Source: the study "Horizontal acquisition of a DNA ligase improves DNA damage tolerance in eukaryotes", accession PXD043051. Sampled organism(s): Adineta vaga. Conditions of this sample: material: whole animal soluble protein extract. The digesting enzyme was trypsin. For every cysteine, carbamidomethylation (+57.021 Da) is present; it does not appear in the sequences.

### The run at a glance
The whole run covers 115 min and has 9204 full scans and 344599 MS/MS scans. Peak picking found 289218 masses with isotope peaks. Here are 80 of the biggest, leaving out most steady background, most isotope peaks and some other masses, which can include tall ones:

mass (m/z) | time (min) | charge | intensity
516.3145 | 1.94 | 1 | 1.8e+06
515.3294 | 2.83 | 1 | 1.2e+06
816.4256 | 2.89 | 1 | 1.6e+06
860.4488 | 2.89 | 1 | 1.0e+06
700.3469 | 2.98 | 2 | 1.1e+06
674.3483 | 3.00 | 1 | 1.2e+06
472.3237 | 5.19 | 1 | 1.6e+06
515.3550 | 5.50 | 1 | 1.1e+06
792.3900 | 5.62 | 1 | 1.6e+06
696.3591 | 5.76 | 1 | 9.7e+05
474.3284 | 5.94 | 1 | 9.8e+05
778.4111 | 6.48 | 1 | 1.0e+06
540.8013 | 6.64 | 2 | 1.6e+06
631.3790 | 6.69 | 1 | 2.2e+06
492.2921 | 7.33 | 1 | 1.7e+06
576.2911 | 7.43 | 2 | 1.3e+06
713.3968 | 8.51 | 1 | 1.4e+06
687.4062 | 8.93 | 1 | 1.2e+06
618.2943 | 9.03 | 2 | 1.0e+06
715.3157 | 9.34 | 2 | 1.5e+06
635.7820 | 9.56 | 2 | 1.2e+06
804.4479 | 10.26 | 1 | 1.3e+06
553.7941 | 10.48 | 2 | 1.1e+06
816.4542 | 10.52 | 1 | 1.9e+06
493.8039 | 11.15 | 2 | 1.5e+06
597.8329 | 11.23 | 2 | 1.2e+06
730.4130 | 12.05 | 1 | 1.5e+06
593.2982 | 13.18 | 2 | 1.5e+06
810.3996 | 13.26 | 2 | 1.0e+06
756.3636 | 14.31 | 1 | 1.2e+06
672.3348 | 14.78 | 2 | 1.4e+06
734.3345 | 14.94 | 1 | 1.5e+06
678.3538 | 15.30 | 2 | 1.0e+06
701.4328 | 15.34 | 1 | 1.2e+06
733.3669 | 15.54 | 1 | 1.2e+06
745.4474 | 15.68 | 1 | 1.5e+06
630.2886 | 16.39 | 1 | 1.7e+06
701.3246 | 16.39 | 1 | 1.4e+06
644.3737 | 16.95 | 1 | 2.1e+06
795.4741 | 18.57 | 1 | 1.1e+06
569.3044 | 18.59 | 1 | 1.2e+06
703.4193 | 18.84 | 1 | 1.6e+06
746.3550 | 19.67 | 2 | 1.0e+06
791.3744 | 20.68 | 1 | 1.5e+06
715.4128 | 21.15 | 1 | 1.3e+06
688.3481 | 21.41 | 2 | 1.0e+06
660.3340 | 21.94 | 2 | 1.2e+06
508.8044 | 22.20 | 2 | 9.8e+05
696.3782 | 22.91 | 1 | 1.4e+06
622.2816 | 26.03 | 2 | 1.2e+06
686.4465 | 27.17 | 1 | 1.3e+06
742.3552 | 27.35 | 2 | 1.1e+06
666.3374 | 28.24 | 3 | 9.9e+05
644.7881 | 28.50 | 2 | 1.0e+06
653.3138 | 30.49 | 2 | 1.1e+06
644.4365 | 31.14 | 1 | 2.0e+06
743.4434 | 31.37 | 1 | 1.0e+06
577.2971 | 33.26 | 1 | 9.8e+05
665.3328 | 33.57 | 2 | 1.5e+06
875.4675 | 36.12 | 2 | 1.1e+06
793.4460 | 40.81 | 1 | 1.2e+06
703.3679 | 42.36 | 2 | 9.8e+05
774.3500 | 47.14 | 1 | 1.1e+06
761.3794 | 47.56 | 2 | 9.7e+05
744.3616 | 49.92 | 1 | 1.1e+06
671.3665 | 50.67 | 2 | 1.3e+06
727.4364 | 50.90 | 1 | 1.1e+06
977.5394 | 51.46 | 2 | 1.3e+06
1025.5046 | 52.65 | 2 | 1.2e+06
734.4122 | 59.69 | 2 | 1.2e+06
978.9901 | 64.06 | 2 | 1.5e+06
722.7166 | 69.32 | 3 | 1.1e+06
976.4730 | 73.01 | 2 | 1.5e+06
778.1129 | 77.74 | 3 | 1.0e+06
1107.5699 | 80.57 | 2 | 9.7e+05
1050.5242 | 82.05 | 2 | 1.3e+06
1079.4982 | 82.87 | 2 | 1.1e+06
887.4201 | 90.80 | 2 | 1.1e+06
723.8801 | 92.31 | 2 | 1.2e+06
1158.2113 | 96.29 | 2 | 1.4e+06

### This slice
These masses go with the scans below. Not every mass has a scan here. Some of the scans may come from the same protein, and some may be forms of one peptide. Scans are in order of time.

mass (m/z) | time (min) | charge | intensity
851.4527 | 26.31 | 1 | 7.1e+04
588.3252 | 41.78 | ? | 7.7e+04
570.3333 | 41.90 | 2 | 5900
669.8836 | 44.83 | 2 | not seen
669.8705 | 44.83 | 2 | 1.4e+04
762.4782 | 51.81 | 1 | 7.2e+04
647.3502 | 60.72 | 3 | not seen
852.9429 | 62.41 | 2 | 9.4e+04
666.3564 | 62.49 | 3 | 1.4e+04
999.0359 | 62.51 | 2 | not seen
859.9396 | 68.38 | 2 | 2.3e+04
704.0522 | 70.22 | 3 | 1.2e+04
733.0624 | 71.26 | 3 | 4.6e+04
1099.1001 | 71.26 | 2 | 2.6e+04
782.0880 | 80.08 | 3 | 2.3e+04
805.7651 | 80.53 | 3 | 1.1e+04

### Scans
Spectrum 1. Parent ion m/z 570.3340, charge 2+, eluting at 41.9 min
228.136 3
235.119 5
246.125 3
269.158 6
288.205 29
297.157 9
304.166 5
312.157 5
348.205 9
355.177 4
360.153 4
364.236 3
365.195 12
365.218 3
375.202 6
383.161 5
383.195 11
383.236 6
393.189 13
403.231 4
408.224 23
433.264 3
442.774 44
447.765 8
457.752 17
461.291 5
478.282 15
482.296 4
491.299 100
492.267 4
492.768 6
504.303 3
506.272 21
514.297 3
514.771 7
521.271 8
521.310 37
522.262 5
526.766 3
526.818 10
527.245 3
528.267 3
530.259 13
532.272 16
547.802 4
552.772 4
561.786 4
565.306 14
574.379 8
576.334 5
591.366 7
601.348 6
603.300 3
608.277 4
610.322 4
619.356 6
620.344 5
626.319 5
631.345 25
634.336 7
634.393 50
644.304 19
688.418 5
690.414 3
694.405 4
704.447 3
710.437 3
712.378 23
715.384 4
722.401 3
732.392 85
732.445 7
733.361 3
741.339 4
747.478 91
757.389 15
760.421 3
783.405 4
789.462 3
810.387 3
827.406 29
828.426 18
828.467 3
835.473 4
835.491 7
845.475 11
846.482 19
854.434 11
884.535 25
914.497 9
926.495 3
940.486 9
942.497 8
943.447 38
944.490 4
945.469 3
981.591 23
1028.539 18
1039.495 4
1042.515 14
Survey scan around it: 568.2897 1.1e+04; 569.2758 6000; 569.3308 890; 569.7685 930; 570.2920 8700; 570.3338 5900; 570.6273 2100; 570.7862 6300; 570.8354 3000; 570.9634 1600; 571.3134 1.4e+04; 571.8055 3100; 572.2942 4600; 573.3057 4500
Proposed sequence: SAPHLILGGFK (prob. 99%)
From: 60S acidic ribosomal protein P0 (XAT740_LOCUS59513, A0A816GJJ1, Adineta ricciae)
Peak identities:
mz,ion
408.224,y4+
521.310,y5+
634.393,y6+
747.478,y7+
884.535,y8+
442.774,y8++
981.591,y9+
491.299,y9++
526.818,y10++
393.189,b4+
506.272,b5+
619.356,b6+
732.445,b7+
789.462,b8+
846.482,b9+
601.348,b6-H2O+
828.467,b9-H2O+
228.136,a3+
365.195,a4+
478.282,a5+
591.366,a6+
704.447,a7+
348.205,internal PHL
364.236,internal HLI
375.202,internal LGGF
461.291,internal PHLI

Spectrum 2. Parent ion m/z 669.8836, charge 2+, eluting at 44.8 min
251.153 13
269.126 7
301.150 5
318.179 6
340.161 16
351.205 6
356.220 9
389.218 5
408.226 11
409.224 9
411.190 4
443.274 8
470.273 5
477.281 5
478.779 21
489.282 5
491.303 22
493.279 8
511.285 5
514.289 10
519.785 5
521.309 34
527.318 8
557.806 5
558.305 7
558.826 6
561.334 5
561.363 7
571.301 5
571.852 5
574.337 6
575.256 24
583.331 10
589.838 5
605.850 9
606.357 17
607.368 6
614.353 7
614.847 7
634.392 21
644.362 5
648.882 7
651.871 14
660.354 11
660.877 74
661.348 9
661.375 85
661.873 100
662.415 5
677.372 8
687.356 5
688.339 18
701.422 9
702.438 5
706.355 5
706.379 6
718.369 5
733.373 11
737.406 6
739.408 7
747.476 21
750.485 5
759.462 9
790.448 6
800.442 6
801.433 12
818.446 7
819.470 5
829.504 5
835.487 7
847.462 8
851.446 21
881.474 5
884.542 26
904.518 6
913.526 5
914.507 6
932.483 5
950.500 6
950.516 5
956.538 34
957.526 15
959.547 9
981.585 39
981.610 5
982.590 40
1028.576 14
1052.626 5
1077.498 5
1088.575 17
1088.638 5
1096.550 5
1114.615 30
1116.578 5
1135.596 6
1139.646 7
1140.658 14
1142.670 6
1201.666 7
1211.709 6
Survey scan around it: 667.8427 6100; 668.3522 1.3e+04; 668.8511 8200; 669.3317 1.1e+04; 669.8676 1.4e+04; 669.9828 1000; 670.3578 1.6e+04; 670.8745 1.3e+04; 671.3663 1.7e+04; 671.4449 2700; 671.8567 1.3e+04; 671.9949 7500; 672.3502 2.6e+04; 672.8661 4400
Against scan 1, this peptide measures about 199.10 Da heavier. The peaks in common include that scan's y4+, y5+, y6+, y7+, y8+, y9+ and y9++. Moved by the same mass: that scan's b6+ to 818.446 (b8+ here).
Proposed sequence: QASAPHLILGGFK (prob. 99%)
From: 60S acidic ribosomal protein P0 (XAT740_LOCUS59513, A0A816GJJ1, Adineta ricciae)
Peak identities:
mz,ion
351.205,y3+
408.226,y4+
521.309,y5+
634.392,y6+
747.476,y7+
884.542,y8+
981.585,y9+
491.303,y9++
1052.626,y10+
1139.646,y11+
605.850,y12++
818.446,b8+
561.334,y11-H2O++
269.126,b3-H2O+
340.161,b4-H2O+
575.256,b6-NH3+
687.356,b7-H2O+
688.339,b7-NH3+
800.442,b8-H2O+
801.433,b8-NH3+
913.526,b9-H2O+
914.507,b9-NH3+
514.289,b11-H2O++
660.877,precursor-H2O++
661.375,precursor-NH3++
661.873,precursor-NH3++ isotope
982.590,y9+ isotope

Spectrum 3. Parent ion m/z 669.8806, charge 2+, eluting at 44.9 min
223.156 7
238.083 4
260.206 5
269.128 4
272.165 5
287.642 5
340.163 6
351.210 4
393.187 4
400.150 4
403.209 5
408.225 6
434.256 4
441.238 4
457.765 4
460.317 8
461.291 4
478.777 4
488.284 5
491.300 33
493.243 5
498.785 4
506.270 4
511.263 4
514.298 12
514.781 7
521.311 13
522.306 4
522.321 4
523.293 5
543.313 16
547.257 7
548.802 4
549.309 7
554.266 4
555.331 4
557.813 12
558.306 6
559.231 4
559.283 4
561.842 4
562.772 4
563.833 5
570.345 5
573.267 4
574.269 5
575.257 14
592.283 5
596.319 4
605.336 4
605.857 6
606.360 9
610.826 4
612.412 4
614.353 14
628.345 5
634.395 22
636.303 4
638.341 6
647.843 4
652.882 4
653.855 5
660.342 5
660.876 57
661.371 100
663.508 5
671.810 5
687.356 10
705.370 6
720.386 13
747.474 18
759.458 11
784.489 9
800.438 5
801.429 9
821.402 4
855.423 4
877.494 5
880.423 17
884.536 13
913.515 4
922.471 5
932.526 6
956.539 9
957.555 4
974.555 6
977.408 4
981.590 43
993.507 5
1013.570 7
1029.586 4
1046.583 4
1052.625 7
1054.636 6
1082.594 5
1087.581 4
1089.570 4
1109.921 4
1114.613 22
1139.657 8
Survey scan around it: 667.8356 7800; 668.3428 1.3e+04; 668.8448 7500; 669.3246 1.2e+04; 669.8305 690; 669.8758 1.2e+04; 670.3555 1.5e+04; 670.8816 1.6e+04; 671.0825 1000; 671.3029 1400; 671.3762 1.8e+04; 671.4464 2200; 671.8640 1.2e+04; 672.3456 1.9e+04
The same precursor as scan 2 and at about the same time. Recurring here: scan 2's y6+, y7+, y8+, y9+, y9++, y10+, y11+ and y12++.
Proposed sequence: QASAPHLILGGFK (prob. 99%)
From: 60S acidic ribosomal protein P0 (XAT740_LOCUS59513, A0A816GJJ1, Adineta ricciae)
Peak identities:
mz,ion
408.225,y4+
521.311,y5+
634.395,y6+
747.474,y7+
884.536,y8+
981.590,y9+
491.300,y9++
1052.625,y10+
1139.657,y11+
605.857,y12++
592.283,b6+
705.370,b7+
523.293,b11++
434.256,y8-NH3++
269.128,b3-H2O+
340.163,b4-H2O+
574.269,b6-H2O+
575.257,b6-NH3+
287.642,b6-H2O++
687.356,b7-H2O+
800.438,b8-H2O+
801.429,b8-NH3+
913.515,b9-H2O+
457.765,b9-NH3++
514.781,b11-NH3++
660.876,precursor-H2O++
661.371,precursor-NH3++
393.187,internal SAPH
461.291,internal PHLI

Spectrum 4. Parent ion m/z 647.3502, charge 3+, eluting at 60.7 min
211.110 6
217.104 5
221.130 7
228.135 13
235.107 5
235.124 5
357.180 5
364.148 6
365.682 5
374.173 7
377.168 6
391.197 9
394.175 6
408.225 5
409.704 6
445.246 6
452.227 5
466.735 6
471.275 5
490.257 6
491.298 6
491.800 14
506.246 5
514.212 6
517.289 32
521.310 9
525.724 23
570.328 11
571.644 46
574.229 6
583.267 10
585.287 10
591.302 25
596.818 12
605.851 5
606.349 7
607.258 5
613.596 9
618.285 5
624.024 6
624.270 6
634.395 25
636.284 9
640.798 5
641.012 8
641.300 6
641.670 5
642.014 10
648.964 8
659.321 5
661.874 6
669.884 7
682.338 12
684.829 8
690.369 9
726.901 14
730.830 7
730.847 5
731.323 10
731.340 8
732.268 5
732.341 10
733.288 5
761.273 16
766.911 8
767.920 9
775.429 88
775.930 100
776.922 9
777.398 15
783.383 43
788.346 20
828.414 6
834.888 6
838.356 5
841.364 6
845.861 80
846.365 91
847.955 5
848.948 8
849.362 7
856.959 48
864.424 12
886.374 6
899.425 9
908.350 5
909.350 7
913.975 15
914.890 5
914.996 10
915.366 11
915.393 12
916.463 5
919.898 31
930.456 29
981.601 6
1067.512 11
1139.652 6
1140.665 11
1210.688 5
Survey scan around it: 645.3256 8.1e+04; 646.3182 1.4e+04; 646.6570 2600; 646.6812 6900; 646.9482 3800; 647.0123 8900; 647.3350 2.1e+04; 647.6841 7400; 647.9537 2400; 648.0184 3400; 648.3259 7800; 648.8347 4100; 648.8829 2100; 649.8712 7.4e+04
Relative to scan 2, this peptide measures about 601.28 Da heavier. Recurring here: scan 2's y4+, y5+, y6+, y9+, y9++, y11+ and y12++.
Proposed sequence: INYPNQASAPHLILGGFK (prob. 99%)
From: 60S acidic ribosomal protein P0 (XAT740_LOCUS59513, A0A816GJJ1, Adineta ricciae)
Peak identities:
mz,ion
408.225,y4+
521.310,y5+
634.395,y6+
981.601,y9+
491.298,y9++
1139.652,y11+
570.328,y11++
1210.688,y12+
605.851,y12++
669.884,y13++
726.901,y14++
775.429,y15++
517.289,y15+++
856.959,y16++
571.644,y16+++
913.975,y17++
228.135,b2+
391.197,b3+
766.911,b14++
847.955,y16-H2O++
211.110,b2-NH3+
374.173,b3-NH3+
783.383,b7-H2O+
641.670,precursor-NH3+++
606.349,y12++ isotope
775.930,y15++ isotope

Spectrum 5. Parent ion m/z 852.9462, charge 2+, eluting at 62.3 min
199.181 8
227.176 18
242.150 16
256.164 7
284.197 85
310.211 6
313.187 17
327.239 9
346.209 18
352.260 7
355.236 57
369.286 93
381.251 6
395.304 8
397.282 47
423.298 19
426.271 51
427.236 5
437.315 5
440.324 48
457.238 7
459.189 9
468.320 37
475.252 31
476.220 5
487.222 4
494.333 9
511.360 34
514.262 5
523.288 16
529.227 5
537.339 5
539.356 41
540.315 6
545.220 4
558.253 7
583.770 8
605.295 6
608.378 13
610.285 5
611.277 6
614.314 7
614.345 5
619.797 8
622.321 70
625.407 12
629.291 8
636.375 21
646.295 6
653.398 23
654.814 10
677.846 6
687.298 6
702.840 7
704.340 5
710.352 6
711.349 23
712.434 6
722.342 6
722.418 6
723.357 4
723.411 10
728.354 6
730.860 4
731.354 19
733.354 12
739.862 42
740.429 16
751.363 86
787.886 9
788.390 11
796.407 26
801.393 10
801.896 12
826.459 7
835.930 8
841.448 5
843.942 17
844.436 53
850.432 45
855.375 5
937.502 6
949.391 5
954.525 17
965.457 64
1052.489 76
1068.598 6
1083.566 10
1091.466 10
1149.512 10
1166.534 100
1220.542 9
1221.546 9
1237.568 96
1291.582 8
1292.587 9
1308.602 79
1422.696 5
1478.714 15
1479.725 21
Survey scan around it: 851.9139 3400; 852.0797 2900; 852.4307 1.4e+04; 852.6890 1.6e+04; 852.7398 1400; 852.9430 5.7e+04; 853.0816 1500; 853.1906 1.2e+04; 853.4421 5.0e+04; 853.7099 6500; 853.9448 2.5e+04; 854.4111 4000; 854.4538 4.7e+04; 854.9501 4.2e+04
Proposed sequence: LLGLAANSDVEFEQAK (prob. 99%)
From: 60S acidic ribosomal protein P0 (XAT740_LOCUS59513, A0A816GJJ1, Adineta ricciae)
Peak identities:
mz,ion
346.209,y3+
475.252,y4+
622.321,y5+
751.363,y6+
850.432,y7+
965.457,y8+
1052.489,y9+
1166.534,y10+
583.770,y10++
1237.568,y11+
1308.602,y12+
654.814,y12++
711.349,y13++
1478.714,y14+
739.862,y14++
796.407,y15++
227.176,b2+
284.197,b3+
397.282,b4+
468.320,b5+
539.356,b6+
653.398,b7+
740.429,b8+
954.525,b10+
1083.566,b11+
457.238,y4-H2O+
605.295,y5-NH3+
733.354,y6-H2O+
1149.512,y10-NH3+
1220.542,y11-NH3+
610.285,y11-H2O++
1291.582,y12-NH3+
646.295,y12-NH3++
702.840,y13-NH3++
730.860,y14-H2O++
731.354,y14-NH3++
787.886,y15-NH3++
636.375,b7-NH3+
722.418,b8-H2O+
723.411,b8-NH3+
937.502,b10-NH3+
199.181,a2+
369.286,a4+
440.324,a5+
511.360,a6+
625.407,a7+
712.434,a8+
843.942,precursor-H2O++
844.436,precursor-NH3++
242.150,internal GLA
256.164,internal LAA
313.187,internal GLAA
355.236,internal LGLA
788.390,y15-NH3++ isotope
1221.546,y11-NH3+ isotope
1292.587,y12-NH3+ isotope
1479.725,y14+ isotope

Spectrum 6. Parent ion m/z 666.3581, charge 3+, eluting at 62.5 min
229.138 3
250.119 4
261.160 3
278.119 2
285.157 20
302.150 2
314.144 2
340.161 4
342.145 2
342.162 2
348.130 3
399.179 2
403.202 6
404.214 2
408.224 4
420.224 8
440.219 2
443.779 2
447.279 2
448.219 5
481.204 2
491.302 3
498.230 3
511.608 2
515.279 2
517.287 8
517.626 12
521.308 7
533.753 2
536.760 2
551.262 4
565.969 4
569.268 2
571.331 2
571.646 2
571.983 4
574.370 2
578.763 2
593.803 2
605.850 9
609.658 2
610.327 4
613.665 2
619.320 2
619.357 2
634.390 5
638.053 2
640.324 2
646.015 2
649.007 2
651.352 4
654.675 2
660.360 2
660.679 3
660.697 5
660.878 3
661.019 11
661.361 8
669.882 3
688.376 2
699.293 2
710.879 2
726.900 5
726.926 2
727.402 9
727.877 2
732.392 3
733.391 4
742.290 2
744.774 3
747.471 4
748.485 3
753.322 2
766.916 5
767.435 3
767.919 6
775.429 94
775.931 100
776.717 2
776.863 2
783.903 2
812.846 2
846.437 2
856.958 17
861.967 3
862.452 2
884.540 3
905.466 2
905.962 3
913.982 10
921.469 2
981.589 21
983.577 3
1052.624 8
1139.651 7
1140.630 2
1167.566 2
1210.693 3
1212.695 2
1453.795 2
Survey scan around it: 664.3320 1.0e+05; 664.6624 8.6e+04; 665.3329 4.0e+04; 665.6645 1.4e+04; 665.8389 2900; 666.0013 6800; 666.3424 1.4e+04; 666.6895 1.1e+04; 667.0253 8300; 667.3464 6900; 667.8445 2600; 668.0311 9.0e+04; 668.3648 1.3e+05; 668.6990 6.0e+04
Against scan 4, the neutral mass is about 57.02 Da heavier. Recurring here: that scan's y12+, y12++, y13++, y14++, y15++, y16++, y16+++ and y17++. Moved by the same mass: that scan's b2+ to 285.157 (b3+ here), b3+ to 448.219 (b4+ here).
Proposed sequence: GINYPNQASAPHLILGGFK (prob. 99%)
From: 60S acidic ribosomal protein P0 (XAT740_LOCUS59513, A0A816GJJ1, Adineta ricciae)
Peak identities:
mz,ion
408.224,y4+
521.308,y5+
261.160,y5++
634.390,y6+
747.471,y7+
884.540,y8+
981.589,y9+
491.302,y9++
1052.624,y10+
1139.651,y11+
1210.693,y12+
605.850,y12++
669.882,y13++
726.900,y14++
775.429,y15++
856.958,y16++
571.646,y16+++
913.982,y17++
609.658,y17+++
285.157,b3+
448.219,b4+
660.878,y13-H2O++
661.361,y13-NH3++
766.916,y15-NH3++
905.466,y17-NH3++
420.224,a4+
660.360,precursor-H2O+++
660.679,precursor-NH3+++
314.144,internal NQA
340.161,internal PNQ
498.230,internal PNQAS
569.268,internal PNQASA
574.370,internal PHLIL
775.931,y15++ isotope
905.962,y17-NH3++ isotope

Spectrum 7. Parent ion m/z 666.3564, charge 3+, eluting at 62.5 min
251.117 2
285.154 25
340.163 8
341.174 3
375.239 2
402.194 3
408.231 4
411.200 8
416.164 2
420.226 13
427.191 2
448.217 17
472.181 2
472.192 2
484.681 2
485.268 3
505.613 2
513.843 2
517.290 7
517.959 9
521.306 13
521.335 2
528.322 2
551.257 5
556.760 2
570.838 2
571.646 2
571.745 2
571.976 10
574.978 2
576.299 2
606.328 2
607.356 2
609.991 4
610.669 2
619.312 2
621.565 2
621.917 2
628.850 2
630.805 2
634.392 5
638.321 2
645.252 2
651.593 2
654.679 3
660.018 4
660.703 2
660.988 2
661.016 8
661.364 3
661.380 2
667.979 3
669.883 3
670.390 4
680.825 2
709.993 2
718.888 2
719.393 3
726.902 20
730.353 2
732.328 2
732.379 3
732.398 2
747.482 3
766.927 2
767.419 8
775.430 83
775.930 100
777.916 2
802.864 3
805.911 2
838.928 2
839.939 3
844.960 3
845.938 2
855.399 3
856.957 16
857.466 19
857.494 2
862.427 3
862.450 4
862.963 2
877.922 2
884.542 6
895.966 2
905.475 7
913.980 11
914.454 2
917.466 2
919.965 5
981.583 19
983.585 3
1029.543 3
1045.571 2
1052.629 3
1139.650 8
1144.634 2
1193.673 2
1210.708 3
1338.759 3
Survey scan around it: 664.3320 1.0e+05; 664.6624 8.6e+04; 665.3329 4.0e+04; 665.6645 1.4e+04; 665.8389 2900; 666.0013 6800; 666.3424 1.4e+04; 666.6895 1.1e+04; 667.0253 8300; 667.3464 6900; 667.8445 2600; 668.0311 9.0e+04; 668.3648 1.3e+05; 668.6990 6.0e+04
The same precursor as scan 6 and at about the same time. The peaks in common include that scan's y11+, y12+, y13++, y14++, y15++, y16++, y16+++ and y17++.
Proposed sequence: GINYPNQASAPHLILGGFK (prob. 99%)
From: 60S acidic ribosomal protein P0 (XAT740_LOCUS59513, A0A816GJJ1, Adineta ricciae)
Peak identities:
mz,ion
408.231,y4+
521.306,y5+
634.392,y6+
747.482,y7+
884.542,y8+
981.583,y9+
1052.629,y10+
1139.650,y11+
1210.708,y12+
1338.759,y13+
669.883,y13++
726.902,y14++
775.430,y15++
856.957,y16++
571.646,y16+++
913.980,y17++
285.154,b3+
448.217,b4+
1193.673,y12-NH3+
661.364,y13-NH3++
766.927,y15-NH3++
905.475,y17-NH3++
917.466,b18-NH3++
420.226,a4+
340.163,internal PNQ
411.200,internal PNQA
670.390,y13++ isotope
775.930,y15++ isotope
857.466,y16++ isotope

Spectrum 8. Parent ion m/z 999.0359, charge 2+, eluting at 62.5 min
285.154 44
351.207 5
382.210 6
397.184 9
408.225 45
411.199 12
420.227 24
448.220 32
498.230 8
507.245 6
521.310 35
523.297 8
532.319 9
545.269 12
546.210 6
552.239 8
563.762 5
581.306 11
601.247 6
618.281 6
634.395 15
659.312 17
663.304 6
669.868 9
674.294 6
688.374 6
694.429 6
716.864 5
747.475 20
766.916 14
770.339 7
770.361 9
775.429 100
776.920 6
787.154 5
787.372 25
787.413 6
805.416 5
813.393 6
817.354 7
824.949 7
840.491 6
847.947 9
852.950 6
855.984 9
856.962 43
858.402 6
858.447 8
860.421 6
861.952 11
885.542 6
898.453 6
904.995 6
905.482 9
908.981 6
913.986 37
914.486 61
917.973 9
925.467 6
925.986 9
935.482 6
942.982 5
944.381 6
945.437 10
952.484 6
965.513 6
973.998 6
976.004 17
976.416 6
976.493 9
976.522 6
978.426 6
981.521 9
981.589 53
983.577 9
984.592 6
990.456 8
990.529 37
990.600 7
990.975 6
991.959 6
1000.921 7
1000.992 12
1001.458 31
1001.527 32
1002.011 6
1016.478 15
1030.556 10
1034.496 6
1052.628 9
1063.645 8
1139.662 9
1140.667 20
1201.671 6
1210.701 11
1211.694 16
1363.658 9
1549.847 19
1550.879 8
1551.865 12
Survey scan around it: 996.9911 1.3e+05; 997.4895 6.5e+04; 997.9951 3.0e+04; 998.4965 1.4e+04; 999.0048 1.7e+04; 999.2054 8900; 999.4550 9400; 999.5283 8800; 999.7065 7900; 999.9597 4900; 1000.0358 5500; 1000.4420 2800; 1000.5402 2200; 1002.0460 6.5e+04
Same neutral mass as scan 6, in a different charge state and at about the same time. Shared peaks include that scan's y9+, y10+, y11+, y12+, y13++, y15++, y16++ and y17++.
Proposed sequence: GINYPNQASAPHLILGGFK (prob. 99%)
From: 60S acidic ribosomal protein P0 (XAT740_LOCUS59513, A0A816GJJ1, Adineta ricciae)
Peak identities:
mz,ion
351.207,y3+
408.225,y4+
521.310,y5+
634.395,y6+
747.475,y7+
981.589,y9+
1052.628,y10+
1139.662,y11+
1210.701,y12+
669.868,y13++
1549.847,y15+
775.429,y15++
856.962,y16++
913.986,y17++
285.154,b3+
448.220,b4+
545.269,b5+
659.312,b6+
787.372,b7+
858.402,b8+
945.437,b9+
1016.478,b10+
1363.658,b13+
925.986,b18++
766.916,y15-NH3++
847.947,y16-H2O++
905.482,y17-NH3++
770.339,b7-NH3+
420.227,a4+
990.529,precursor-NH3++
411.199,internal PNQA
498.230,internal PNQAS
914.486,y17++ isotope

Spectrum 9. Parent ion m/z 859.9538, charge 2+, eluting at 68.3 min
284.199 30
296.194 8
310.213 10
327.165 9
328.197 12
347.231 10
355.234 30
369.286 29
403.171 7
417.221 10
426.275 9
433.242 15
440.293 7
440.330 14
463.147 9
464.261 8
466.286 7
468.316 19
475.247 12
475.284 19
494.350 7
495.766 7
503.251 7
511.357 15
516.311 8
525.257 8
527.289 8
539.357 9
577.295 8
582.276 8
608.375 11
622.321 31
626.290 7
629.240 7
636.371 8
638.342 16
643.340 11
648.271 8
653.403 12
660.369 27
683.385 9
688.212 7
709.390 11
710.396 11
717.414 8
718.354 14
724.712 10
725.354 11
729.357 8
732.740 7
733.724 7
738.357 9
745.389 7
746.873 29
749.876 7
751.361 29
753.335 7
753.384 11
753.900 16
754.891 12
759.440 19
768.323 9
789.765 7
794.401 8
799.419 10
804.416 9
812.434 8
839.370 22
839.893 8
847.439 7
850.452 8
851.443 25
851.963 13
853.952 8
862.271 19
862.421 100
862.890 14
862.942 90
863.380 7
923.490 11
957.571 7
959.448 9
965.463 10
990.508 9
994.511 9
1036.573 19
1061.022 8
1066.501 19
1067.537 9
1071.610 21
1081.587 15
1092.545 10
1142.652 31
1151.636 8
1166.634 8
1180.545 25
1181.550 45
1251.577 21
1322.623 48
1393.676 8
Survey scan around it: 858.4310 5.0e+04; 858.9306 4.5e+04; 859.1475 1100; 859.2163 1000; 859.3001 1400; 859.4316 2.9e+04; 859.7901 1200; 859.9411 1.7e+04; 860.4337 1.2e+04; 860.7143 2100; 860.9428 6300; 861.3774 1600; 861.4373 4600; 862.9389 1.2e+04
Proposed sequence: no reliable match

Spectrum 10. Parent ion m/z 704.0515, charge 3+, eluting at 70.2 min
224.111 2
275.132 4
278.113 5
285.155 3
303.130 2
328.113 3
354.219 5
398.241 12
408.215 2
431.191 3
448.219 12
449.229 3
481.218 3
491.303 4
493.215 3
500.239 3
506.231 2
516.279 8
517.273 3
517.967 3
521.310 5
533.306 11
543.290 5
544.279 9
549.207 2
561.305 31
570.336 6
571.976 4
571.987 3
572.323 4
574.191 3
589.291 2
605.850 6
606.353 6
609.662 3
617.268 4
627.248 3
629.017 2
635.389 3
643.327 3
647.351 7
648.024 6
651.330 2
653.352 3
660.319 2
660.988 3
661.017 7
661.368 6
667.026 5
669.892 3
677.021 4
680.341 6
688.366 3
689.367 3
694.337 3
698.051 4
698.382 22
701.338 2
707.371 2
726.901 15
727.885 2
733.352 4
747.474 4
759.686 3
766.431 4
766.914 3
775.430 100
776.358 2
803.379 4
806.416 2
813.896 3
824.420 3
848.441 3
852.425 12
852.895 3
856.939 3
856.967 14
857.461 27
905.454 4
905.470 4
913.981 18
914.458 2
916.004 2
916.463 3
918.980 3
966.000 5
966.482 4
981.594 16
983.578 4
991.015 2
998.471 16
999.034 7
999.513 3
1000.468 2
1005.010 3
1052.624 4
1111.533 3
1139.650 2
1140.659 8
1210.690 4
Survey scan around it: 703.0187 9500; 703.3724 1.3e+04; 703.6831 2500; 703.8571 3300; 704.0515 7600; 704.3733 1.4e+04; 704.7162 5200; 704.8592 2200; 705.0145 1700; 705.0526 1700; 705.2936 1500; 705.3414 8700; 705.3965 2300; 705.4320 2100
Against scan 8, the neutral mass is about 113.08 Da heavier. Shared peaks include scan 8's y7+, y9+, y10+, y11+, y12+, y15++, y16++ and y17++. Shifted by that mass: scan 8's b4+ to 561.305 (b5+ here).
Proposed sequence: LGINYPNQASAPHLILGGFK (prob. 99%)
From: 60S acidic ribosomal protein P0 (XAT740_LOCUS59513, A0A816GJJ1, Adineta ricciae)
Peak identities:
mz,ion
521.310,y5+
747.474,y7+
981.594,y9+
491.303,y9++
1052.624,y10+
1139.650,y11+
570.336,y11++
1210.690,y12+
605.850,y12++
669.892,y13++
726.901,y14++
775.430,y15++
856.967,y16++
913.981,y17++
609.662,y17+++
647.351,y18+++
999.034,y19++
398.241,b4+
561.305,b5+
661.368,y13-NH3++
766.431,y15-H2O++
766.914,y15-NH3++
848.441,y16-NH3++
905.470,y17-NH3++
543.290,b5-H2O+
544.279,b5-NH3+
1111.533,b11-H2O+
533.306,a5+
698.051,precursor-H2O+++
698.382,precursor-NH3+++
278.113,internal NY
285.155,internal GIN
448.219,internal GINY
606.353,y12++ isotope

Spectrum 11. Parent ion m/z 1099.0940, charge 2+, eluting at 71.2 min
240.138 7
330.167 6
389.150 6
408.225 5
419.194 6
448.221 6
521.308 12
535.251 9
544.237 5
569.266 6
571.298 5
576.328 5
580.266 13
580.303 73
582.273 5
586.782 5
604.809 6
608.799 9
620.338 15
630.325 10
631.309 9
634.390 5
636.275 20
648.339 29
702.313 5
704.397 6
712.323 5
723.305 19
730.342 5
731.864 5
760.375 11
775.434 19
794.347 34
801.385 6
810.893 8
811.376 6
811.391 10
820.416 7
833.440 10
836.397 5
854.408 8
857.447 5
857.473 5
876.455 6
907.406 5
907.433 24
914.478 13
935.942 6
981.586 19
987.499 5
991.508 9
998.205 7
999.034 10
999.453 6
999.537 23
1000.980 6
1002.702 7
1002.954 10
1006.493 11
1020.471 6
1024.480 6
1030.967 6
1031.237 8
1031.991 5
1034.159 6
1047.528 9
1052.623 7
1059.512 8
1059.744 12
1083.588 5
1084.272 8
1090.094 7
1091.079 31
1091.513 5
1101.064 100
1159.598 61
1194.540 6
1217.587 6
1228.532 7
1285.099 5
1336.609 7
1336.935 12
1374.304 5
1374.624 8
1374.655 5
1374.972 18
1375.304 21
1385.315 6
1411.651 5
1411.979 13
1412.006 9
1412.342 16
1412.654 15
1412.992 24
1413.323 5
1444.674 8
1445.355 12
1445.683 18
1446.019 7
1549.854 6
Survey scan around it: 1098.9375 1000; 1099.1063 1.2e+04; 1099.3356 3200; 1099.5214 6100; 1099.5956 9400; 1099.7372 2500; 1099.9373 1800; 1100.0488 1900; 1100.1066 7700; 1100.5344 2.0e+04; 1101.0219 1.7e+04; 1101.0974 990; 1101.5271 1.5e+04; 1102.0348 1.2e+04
Against scan 10, this peptide measures about 87.04 Da heavier. Recurring here: scan 10's y5+, y9+, y10+, y15++ and y19++. Shifted by that mass: scan 10's b5+ to 648.339 (b6+ here).
Proposed sequence: SLGINYPNQASAPHLILGGFK (prob. 90%)
From: 60S acidic ribosomal protein P0 (XAT740_LOCUS59513, A0A816GJJ1, Adineta ricciae)
Peak identities:
mz,ion
408.225,y4+
521.308,y5+
634.390,y6+
981.586,y9+
1052.623,y10+
1549.854,y15+
775.434,y15++
999.034,y19++
648.339,b6+
987.499,b9+
240.138,b3-H2O+
630.325,b6-H2O+
631.309,b6-NH3+
620.338,a6+
1090.094,precursor-H2O++
999.537,y19++ isotope

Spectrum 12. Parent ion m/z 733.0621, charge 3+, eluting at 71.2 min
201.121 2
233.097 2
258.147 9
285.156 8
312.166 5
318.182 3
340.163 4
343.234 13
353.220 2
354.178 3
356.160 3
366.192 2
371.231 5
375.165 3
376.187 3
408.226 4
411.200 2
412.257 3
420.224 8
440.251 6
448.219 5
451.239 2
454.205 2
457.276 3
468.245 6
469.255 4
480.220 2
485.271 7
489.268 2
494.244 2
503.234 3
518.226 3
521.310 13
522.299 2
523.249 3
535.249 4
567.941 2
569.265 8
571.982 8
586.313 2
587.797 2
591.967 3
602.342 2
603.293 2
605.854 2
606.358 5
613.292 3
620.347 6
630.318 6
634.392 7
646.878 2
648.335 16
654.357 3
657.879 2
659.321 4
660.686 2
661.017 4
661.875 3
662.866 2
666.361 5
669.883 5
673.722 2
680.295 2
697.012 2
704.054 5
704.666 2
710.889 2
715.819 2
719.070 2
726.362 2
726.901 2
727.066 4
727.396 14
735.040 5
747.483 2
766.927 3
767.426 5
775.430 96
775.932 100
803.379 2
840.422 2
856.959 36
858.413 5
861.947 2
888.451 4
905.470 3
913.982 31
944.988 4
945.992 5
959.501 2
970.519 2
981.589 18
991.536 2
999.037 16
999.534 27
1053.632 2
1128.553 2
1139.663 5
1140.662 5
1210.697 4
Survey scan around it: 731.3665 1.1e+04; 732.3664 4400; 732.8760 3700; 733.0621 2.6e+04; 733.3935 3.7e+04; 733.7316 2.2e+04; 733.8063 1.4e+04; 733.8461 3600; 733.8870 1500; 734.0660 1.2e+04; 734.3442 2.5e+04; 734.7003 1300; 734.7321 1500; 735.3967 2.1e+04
The same neutral mass as scan 11, in a different charge state and at about the same time. Shared peaks include that scan's b6+, y4+, y5+, y6+, y9+, y15++ and y19++.
Proposed sequence: SLGINYPNQASAPHLILGGFK (prob. 99%)
From: 60S acidic ribosomal protein P0 (XAT740_LOCUS59513, A0A816GJJ1, Adineta ricciae)
Peak identities:
mz,ion
408.226,y4+
521.310,y5+
634.392,y6+
747.483,y7+
981.589,y9+
1139.663,y11+
1210.697,y12+
605.854,y12++
669.883,y13++
726.901,y14++
775.430,y15++
856.959,y16++
913.982,y17++
970.519,y18++
999.037,y19++
666.361,y19+++
704.054,y20+++
201.121,b2+
258.147,b3+
371.231,b4+
485.271,b5+
648.335,b6+
766.927,y15-NH3++
905.470,y17-NH3++
353.220,b4-H2O+
468.245,b5-NH3+
630.318,b6-H2O+
343.234,a4+
457.276,a5+
727.066,precursor-H2O+++
727.396,precursor-NH3+++
285.156,internal GIN
340.163,internal PNQ
375.165,internal NYP
411.200,internal PNQA
448.219,internal GINY
569.265,internal PNQASA
767.426,y15-NH3++ isotope
775.932,y15++ isotope
999.534,y19++ isotope
1140.662,y11+ isotope

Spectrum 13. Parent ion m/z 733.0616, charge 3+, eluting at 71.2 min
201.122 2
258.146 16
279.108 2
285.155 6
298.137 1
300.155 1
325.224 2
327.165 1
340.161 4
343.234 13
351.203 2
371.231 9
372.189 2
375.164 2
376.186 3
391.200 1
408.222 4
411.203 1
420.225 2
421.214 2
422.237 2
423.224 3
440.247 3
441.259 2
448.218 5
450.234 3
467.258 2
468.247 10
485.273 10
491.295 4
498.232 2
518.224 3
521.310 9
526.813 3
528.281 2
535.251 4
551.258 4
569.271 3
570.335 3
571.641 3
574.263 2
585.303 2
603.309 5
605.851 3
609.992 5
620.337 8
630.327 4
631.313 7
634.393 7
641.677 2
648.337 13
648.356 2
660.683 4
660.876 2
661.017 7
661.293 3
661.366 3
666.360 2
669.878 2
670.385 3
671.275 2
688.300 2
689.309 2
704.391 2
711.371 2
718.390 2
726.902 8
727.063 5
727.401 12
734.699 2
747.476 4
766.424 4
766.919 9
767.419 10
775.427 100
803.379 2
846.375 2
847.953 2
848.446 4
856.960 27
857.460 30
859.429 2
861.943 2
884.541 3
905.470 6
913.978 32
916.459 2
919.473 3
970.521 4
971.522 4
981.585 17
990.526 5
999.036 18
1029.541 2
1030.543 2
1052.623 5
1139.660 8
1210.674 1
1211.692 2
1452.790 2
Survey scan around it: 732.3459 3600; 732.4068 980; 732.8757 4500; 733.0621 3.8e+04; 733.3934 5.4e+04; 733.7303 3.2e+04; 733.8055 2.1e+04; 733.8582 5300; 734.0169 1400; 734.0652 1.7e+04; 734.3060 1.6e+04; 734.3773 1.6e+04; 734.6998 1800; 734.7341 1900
The same precursor as scan 12 and at about the same time. The peaks in common include that scan's y13++, y14++, y15++, y16++, y17++, y18++, y19++ and y19+++.
Proposed sequence: SLGINYPNQASAPHLILGGFK (prob. 99%)
From: 60S acidic ribosomal protein P0 (XAT740_LOCUS59513, A0A816GJJ1, Adineta ricciae)
Peak identities:
mz,ion
351.203,y3+
408.222,y4+
521.310,y5+
634.393,y6+
747.476,y7+
884.541,y8+
981.585,y9+
491.295,y9++
1052.623,y10+
526.813,y10++
1139.660,y11+
570.335,y11++
1210.674,y12+
605.851,y12++
669.878,y13++
1452.790,y14+
726.902,y14++
775.427,y15++
856.960,y16++
913.978,y17++
970.521,y18++
999.036,y19++
666.360,y19+++
201.122,b2+
258.146,b3+
371.231,b4+
485.273,b5+
648.337,b6+
859.429,b8+
391.200,y4-NH3+
660.876,y13-H2O++
661.366,y13-NH3++
718.390,y14-NH3++
766.424,y15-H2O++
766.919,y15-NH3++
847.953,y16-H2O++
848.446,y16-NH3++
905.470,y17-NH3++
990.526,y19-NH3++
467.258,b5-H2O+
468.247,b5-NH3+
630.327,b6-H2O+
631.313,b6-NH3+
343.234,a4+
620.337,a6+
727.063,precursor-H2O+++
727.401,precursor-NH3+++
285.155,internal GIN
327.165,internal ASAP
340.161,internal PNQ
375.164,internal NYP
448.218,internal GINY
498.232,internal PNQAS
569.271,internal PNQASA
767.419,y15-NH3++ isotope
857.460,y16++ isotope

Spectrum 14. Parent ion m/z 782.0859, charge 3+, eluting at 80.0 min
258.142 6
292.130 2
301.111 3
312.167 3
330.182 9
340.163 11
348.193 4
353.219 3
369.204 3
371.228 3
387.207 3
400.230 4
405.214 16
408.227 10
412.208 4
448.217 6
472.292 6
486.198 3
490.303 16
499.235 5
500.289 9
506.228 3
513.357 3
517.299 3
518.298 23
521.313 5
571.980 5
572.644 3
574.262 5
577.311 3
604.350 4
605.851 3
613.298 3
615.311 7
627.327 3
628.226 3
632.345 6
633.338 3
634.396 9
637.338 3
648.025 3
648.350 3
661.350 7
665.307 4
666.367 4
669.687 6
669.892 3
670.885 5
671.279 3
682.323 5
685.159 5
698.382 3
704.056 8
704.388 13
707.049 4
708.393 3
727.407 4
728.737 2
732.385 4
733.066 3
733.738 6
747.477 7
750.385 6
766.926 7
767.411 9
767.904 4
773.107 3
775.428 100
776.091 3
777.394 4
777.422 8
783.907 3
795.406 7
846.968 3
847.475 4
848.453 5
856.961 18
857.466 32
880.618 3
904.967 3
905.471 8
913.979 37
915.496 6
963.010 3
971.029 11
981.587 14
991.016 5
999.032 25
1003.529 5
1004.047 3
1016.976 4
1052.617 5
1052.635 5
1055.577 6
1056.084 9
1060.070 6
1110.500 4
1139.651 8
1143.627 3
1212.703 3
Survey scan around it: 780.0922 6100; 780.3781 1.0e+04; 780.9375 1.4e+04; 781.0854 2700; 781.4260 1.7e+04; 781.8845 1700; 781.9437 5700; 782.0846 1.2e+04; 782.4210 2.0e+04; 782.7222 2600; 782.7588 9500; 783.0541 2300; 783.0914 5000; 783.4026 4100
Against scan 11, this peptide measures about 147.06 Da heavier. The peaks in common include that scan's y4+, y5+, y6+, y9+, y10+, y15++ and y19++. Shifted by that mass: that scan's b6+ to 795.406 (b7+ here).
Proposed sequence: FSLGINYPNQASAPHLILGGFK (prob. 99%)
From: 60S acidic ribosomal protein P0 (XAT740_LOCUS59513, A0A816GJJ1, Adineta ricciae)
Peak identities:
mz,ion
408.227,y4+
521.313,y5+
634.396,y6+
747.477,y7+
981.587,y9+
1052.617,y10+
1139.651,y11+
605.851,y12++
669.892,y13++
775.428,y15++
856.961,y16++
913.979,y17++
999.032,y19++
1055.577,y20++
704.056,y20+++
733.066,y21+++
348.193,b3+
405.214,b4+
518.298,b5+
632.345,b6+
795.406,b7+
766.926,y15-NH3++
848.453,y16-NH3++
904.967,y17-H2O++
905.471,y17-NH3++
330.182,b3-H2O+
387.207,b4-H2O+
500.289,b5-H2O+
615.311,b6-NH3+
777.394,b7-H2O+
490.303,a5+
604.350,a6+
767.411,a7+
776.091,precursor-H2O+++
340.163,internal PNQ
371.228,internal SLGI
448.217,internal GINY
704.388,y20+++ isotope
857.466,y16++ isotope
1056.084,y20++ isotope

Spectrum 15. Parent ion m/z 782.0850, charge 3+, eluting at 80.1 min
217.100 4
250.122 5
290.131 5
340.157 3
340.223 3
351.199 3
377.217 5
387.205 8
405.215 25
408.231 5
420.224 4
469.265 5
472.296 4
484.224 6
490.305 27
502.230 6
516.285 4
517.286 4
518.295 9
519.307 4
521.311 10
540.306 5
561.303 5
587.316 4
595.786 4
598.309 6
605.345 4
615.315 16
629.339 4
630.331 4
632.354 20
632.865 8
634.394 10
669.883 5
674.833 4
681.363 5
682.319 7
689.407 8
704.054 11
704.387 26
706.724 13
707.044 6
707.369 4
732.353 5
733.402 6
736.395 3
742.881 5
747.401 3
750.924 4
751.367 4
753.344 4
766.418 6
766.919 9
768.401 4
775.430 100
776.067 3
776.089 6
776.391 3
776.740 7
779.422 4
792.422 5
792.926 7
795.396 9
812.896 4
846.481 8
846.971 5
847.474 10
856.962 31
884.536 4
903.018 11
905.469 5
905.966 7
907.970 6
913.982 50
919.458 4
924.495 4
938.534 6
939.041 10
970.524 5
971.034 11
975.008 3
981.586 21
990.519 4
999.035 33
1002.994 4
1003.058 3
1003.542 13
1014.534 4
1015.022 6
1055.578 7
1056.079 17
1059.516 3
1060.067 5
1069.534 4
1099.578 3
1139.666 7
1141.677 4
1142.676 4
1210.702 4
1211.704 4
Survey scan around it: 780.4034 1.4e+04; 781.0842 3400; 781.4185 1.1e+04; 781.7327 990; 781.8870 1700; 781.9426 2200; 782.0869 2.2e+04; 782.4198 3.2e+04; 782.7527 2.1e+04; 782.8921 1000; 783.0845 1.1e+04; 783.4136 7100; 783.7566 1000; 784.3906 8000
The same precursor as scan 14 and at about the same time. Recurring here: that scan's y11+, y13++, y15++, y16++, y17++, y19++, y20++ and y20+++.
Proposed sequence: FSLGINYPNQASAPHLILGGFK (prob. 99%)
From: 60S acidic ribosomal protein P0 (XAT740_LOCUS59513, A0A816GJJ1, Adineta ricciae)
Peak identities:
mz,ion
351.199,y3+
408.231,y4+
521.311,y5+
634.394,y6+
884.536,y8+
981.586,y9+
1139.666,y11+
1210.702,y12+
669.883,y13++
775.430,y15++
856.962,y16++
913.982,y17++
970.524,y18++
999.035,y19++
1055.578,y20++
704.054,y20+++
405.215,b4+
518.295,b5+
795.396,b7+
1099.578,b21++
766.418,y15-H2O++
766.919,y15-NH3++
905.469,y17-NH3++
990.519,y19-NH3++
217.100,b2-H2O+
387.205,b4-H2O+
615.315,b6-NH3+
377.217,a4+
490.305,a5+
776.089,precursor-H2O+++
704.387,y20+++ isotope
905.966,y17-NH3++ isotope
971.034,y18++ isotope
1056.079,y20++ isotope
1211.704,y12+ isotope

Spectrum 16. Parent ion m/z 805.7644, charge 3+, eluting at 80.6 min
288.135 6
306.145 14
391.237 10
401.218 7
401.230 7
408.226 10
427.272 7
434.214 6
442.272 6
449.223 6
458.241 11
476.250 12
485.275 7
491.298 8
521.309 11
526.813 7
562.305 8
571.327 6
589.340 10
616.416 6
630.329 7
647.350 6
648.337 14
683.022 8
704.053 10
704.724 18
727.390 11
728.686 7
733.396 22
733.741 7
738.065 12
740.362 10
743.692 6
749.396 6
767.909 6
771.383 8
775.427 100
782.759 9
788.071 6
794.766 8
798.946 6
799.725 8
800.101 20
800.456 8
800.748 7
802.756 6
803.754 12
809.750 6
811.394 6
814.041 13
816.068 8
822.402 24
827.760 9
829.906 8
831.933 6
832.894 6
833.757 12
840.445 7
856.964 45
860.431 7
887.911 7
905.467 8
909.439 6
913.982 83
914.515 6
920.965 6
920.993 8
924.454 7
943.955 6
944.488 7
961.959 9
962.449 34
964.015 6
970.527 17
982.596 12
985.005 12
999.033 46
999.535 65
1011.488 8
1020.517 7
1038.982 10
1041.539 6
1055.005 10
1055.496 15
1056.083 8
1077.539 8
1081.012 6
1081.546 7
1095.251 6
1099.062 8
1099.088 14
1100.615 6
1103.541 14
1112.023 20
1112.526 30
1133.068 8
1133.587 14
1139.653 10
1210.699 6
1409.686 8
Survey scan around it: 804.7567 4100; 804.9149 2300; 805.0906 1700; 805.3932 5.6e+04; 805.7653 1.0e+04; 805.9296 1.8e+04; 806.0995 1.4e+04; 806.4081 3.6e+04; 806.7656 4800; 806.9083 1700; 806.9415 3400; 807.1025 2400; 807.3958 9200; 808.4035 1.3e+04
Relative to scan 14, this peptide measures about 71.04 Da heavier. Shared peaks include scan 14's y4+, y5+, y11+, y15++, y16++, y17++, y19++ and y20+++. Shifted by that mass: that scan's b4+ to 476.250 (b5+ here), b5+ to 589.340 (b6+ here).
Proposed sequence: AFSLGINYPNQASAPHLILGGFK (prob. 99%)
From: 60S acidic ribosomal protein P0 (XAT740_LOCUS59513, A0A816GJJ1, Adineta ricciae)
Peak identities:
mz,ion
408.226,y4+
521.309,y5+
491.298,y9++
526.813,y10++
1139.653,y11+
1210.699,y12+
775.427,y15++
856.964,y16++
913.982,y17++
970.527,y18++
999.033,y19++
704.053,y20+++
1099.088,y21++
306.145,b3+
476.250,b5+
589.340,b6+
1077.539,b10+
905.467,y17-NH3++
288.135,b3-H2O+
401.218,b4-H2O+
458.241,b5-H2O+
571.327,b6-H2O+
800.101,precursor-NH3+++
999.535,y19++ isotope

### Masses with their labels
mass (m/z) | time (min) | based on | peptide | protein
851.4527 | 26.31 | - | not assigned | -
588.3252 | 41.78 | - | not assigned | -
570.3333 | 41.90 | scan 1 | SAPHLILGGFK | 60S acidic ribosomal protein P0 (A0A816GJJ1)
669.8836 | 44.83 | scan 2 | QASAPHLILGGFK | 60S acidic ribosomal protein P0 (A0A816GJJ1)
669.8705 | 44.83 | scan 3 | QASAPHLILGGFK | 60S acidic ribosomal protein P0 (A0A816GJJ1)
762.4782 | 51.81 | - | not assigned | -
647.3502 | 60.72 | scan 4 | INYPNQASAPHLILGGFK | 60S acidic ribosomal protein P0 (A0A816GJJ1)
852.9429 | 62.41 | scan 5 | LLGLAANSDVEFEQAK | 60S acidic ribosomal protein P0 (A0A816GJJ1)
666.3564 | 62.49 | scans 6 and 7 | GINYPNQASAPHLILGGFK | 60S acidic ribosomal protein P0 (A0A816GJJ1)
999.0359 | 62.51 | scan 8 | GINYPNQASAPHLILGGFK | 60S acidic ribosomal protein P0 (A0A816GJJ1)
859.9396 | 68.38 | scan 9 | not assigned | -
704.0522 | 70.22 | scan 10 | LGINYPNQASAPHLILGGFK | 60S acidic ribosomal protein P0 (A0A816GJJ1)
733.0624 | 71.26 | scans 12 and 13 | SLGINYPNQASAPHLILGGFK | 60S acidic ribosomal protein P0 (A0A816GJJ1)
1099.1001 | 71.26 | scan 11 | SLGINYPNQASAPHLILGGFK | 60S acidic ribosomal protein P0 (A0A816GJJ1)
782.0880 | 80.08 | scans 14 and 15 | FSLGINYPNQASAPHLILGGFK | 60S acidic ribosomal protein P0 (A0A816GJJ1)
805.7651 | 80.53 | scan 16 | AFSLGINYPNQASAPHLILGGFK | 60S acidic ribosomal protein P0 (A0A816GJJ1)

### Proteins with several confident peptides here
- Scans 1, 2, 3, 4, 5, 6, 7, 8, 10, 11, 12, 13, 14, 15 and 16: 9 peptides of 60S acidic ribosomal protein P0 (XAT740_LOCUS59513, A0A816GJJ1, Adineta ricciae). These scans cover residues 224-246 and 248-263 of its 319 residues.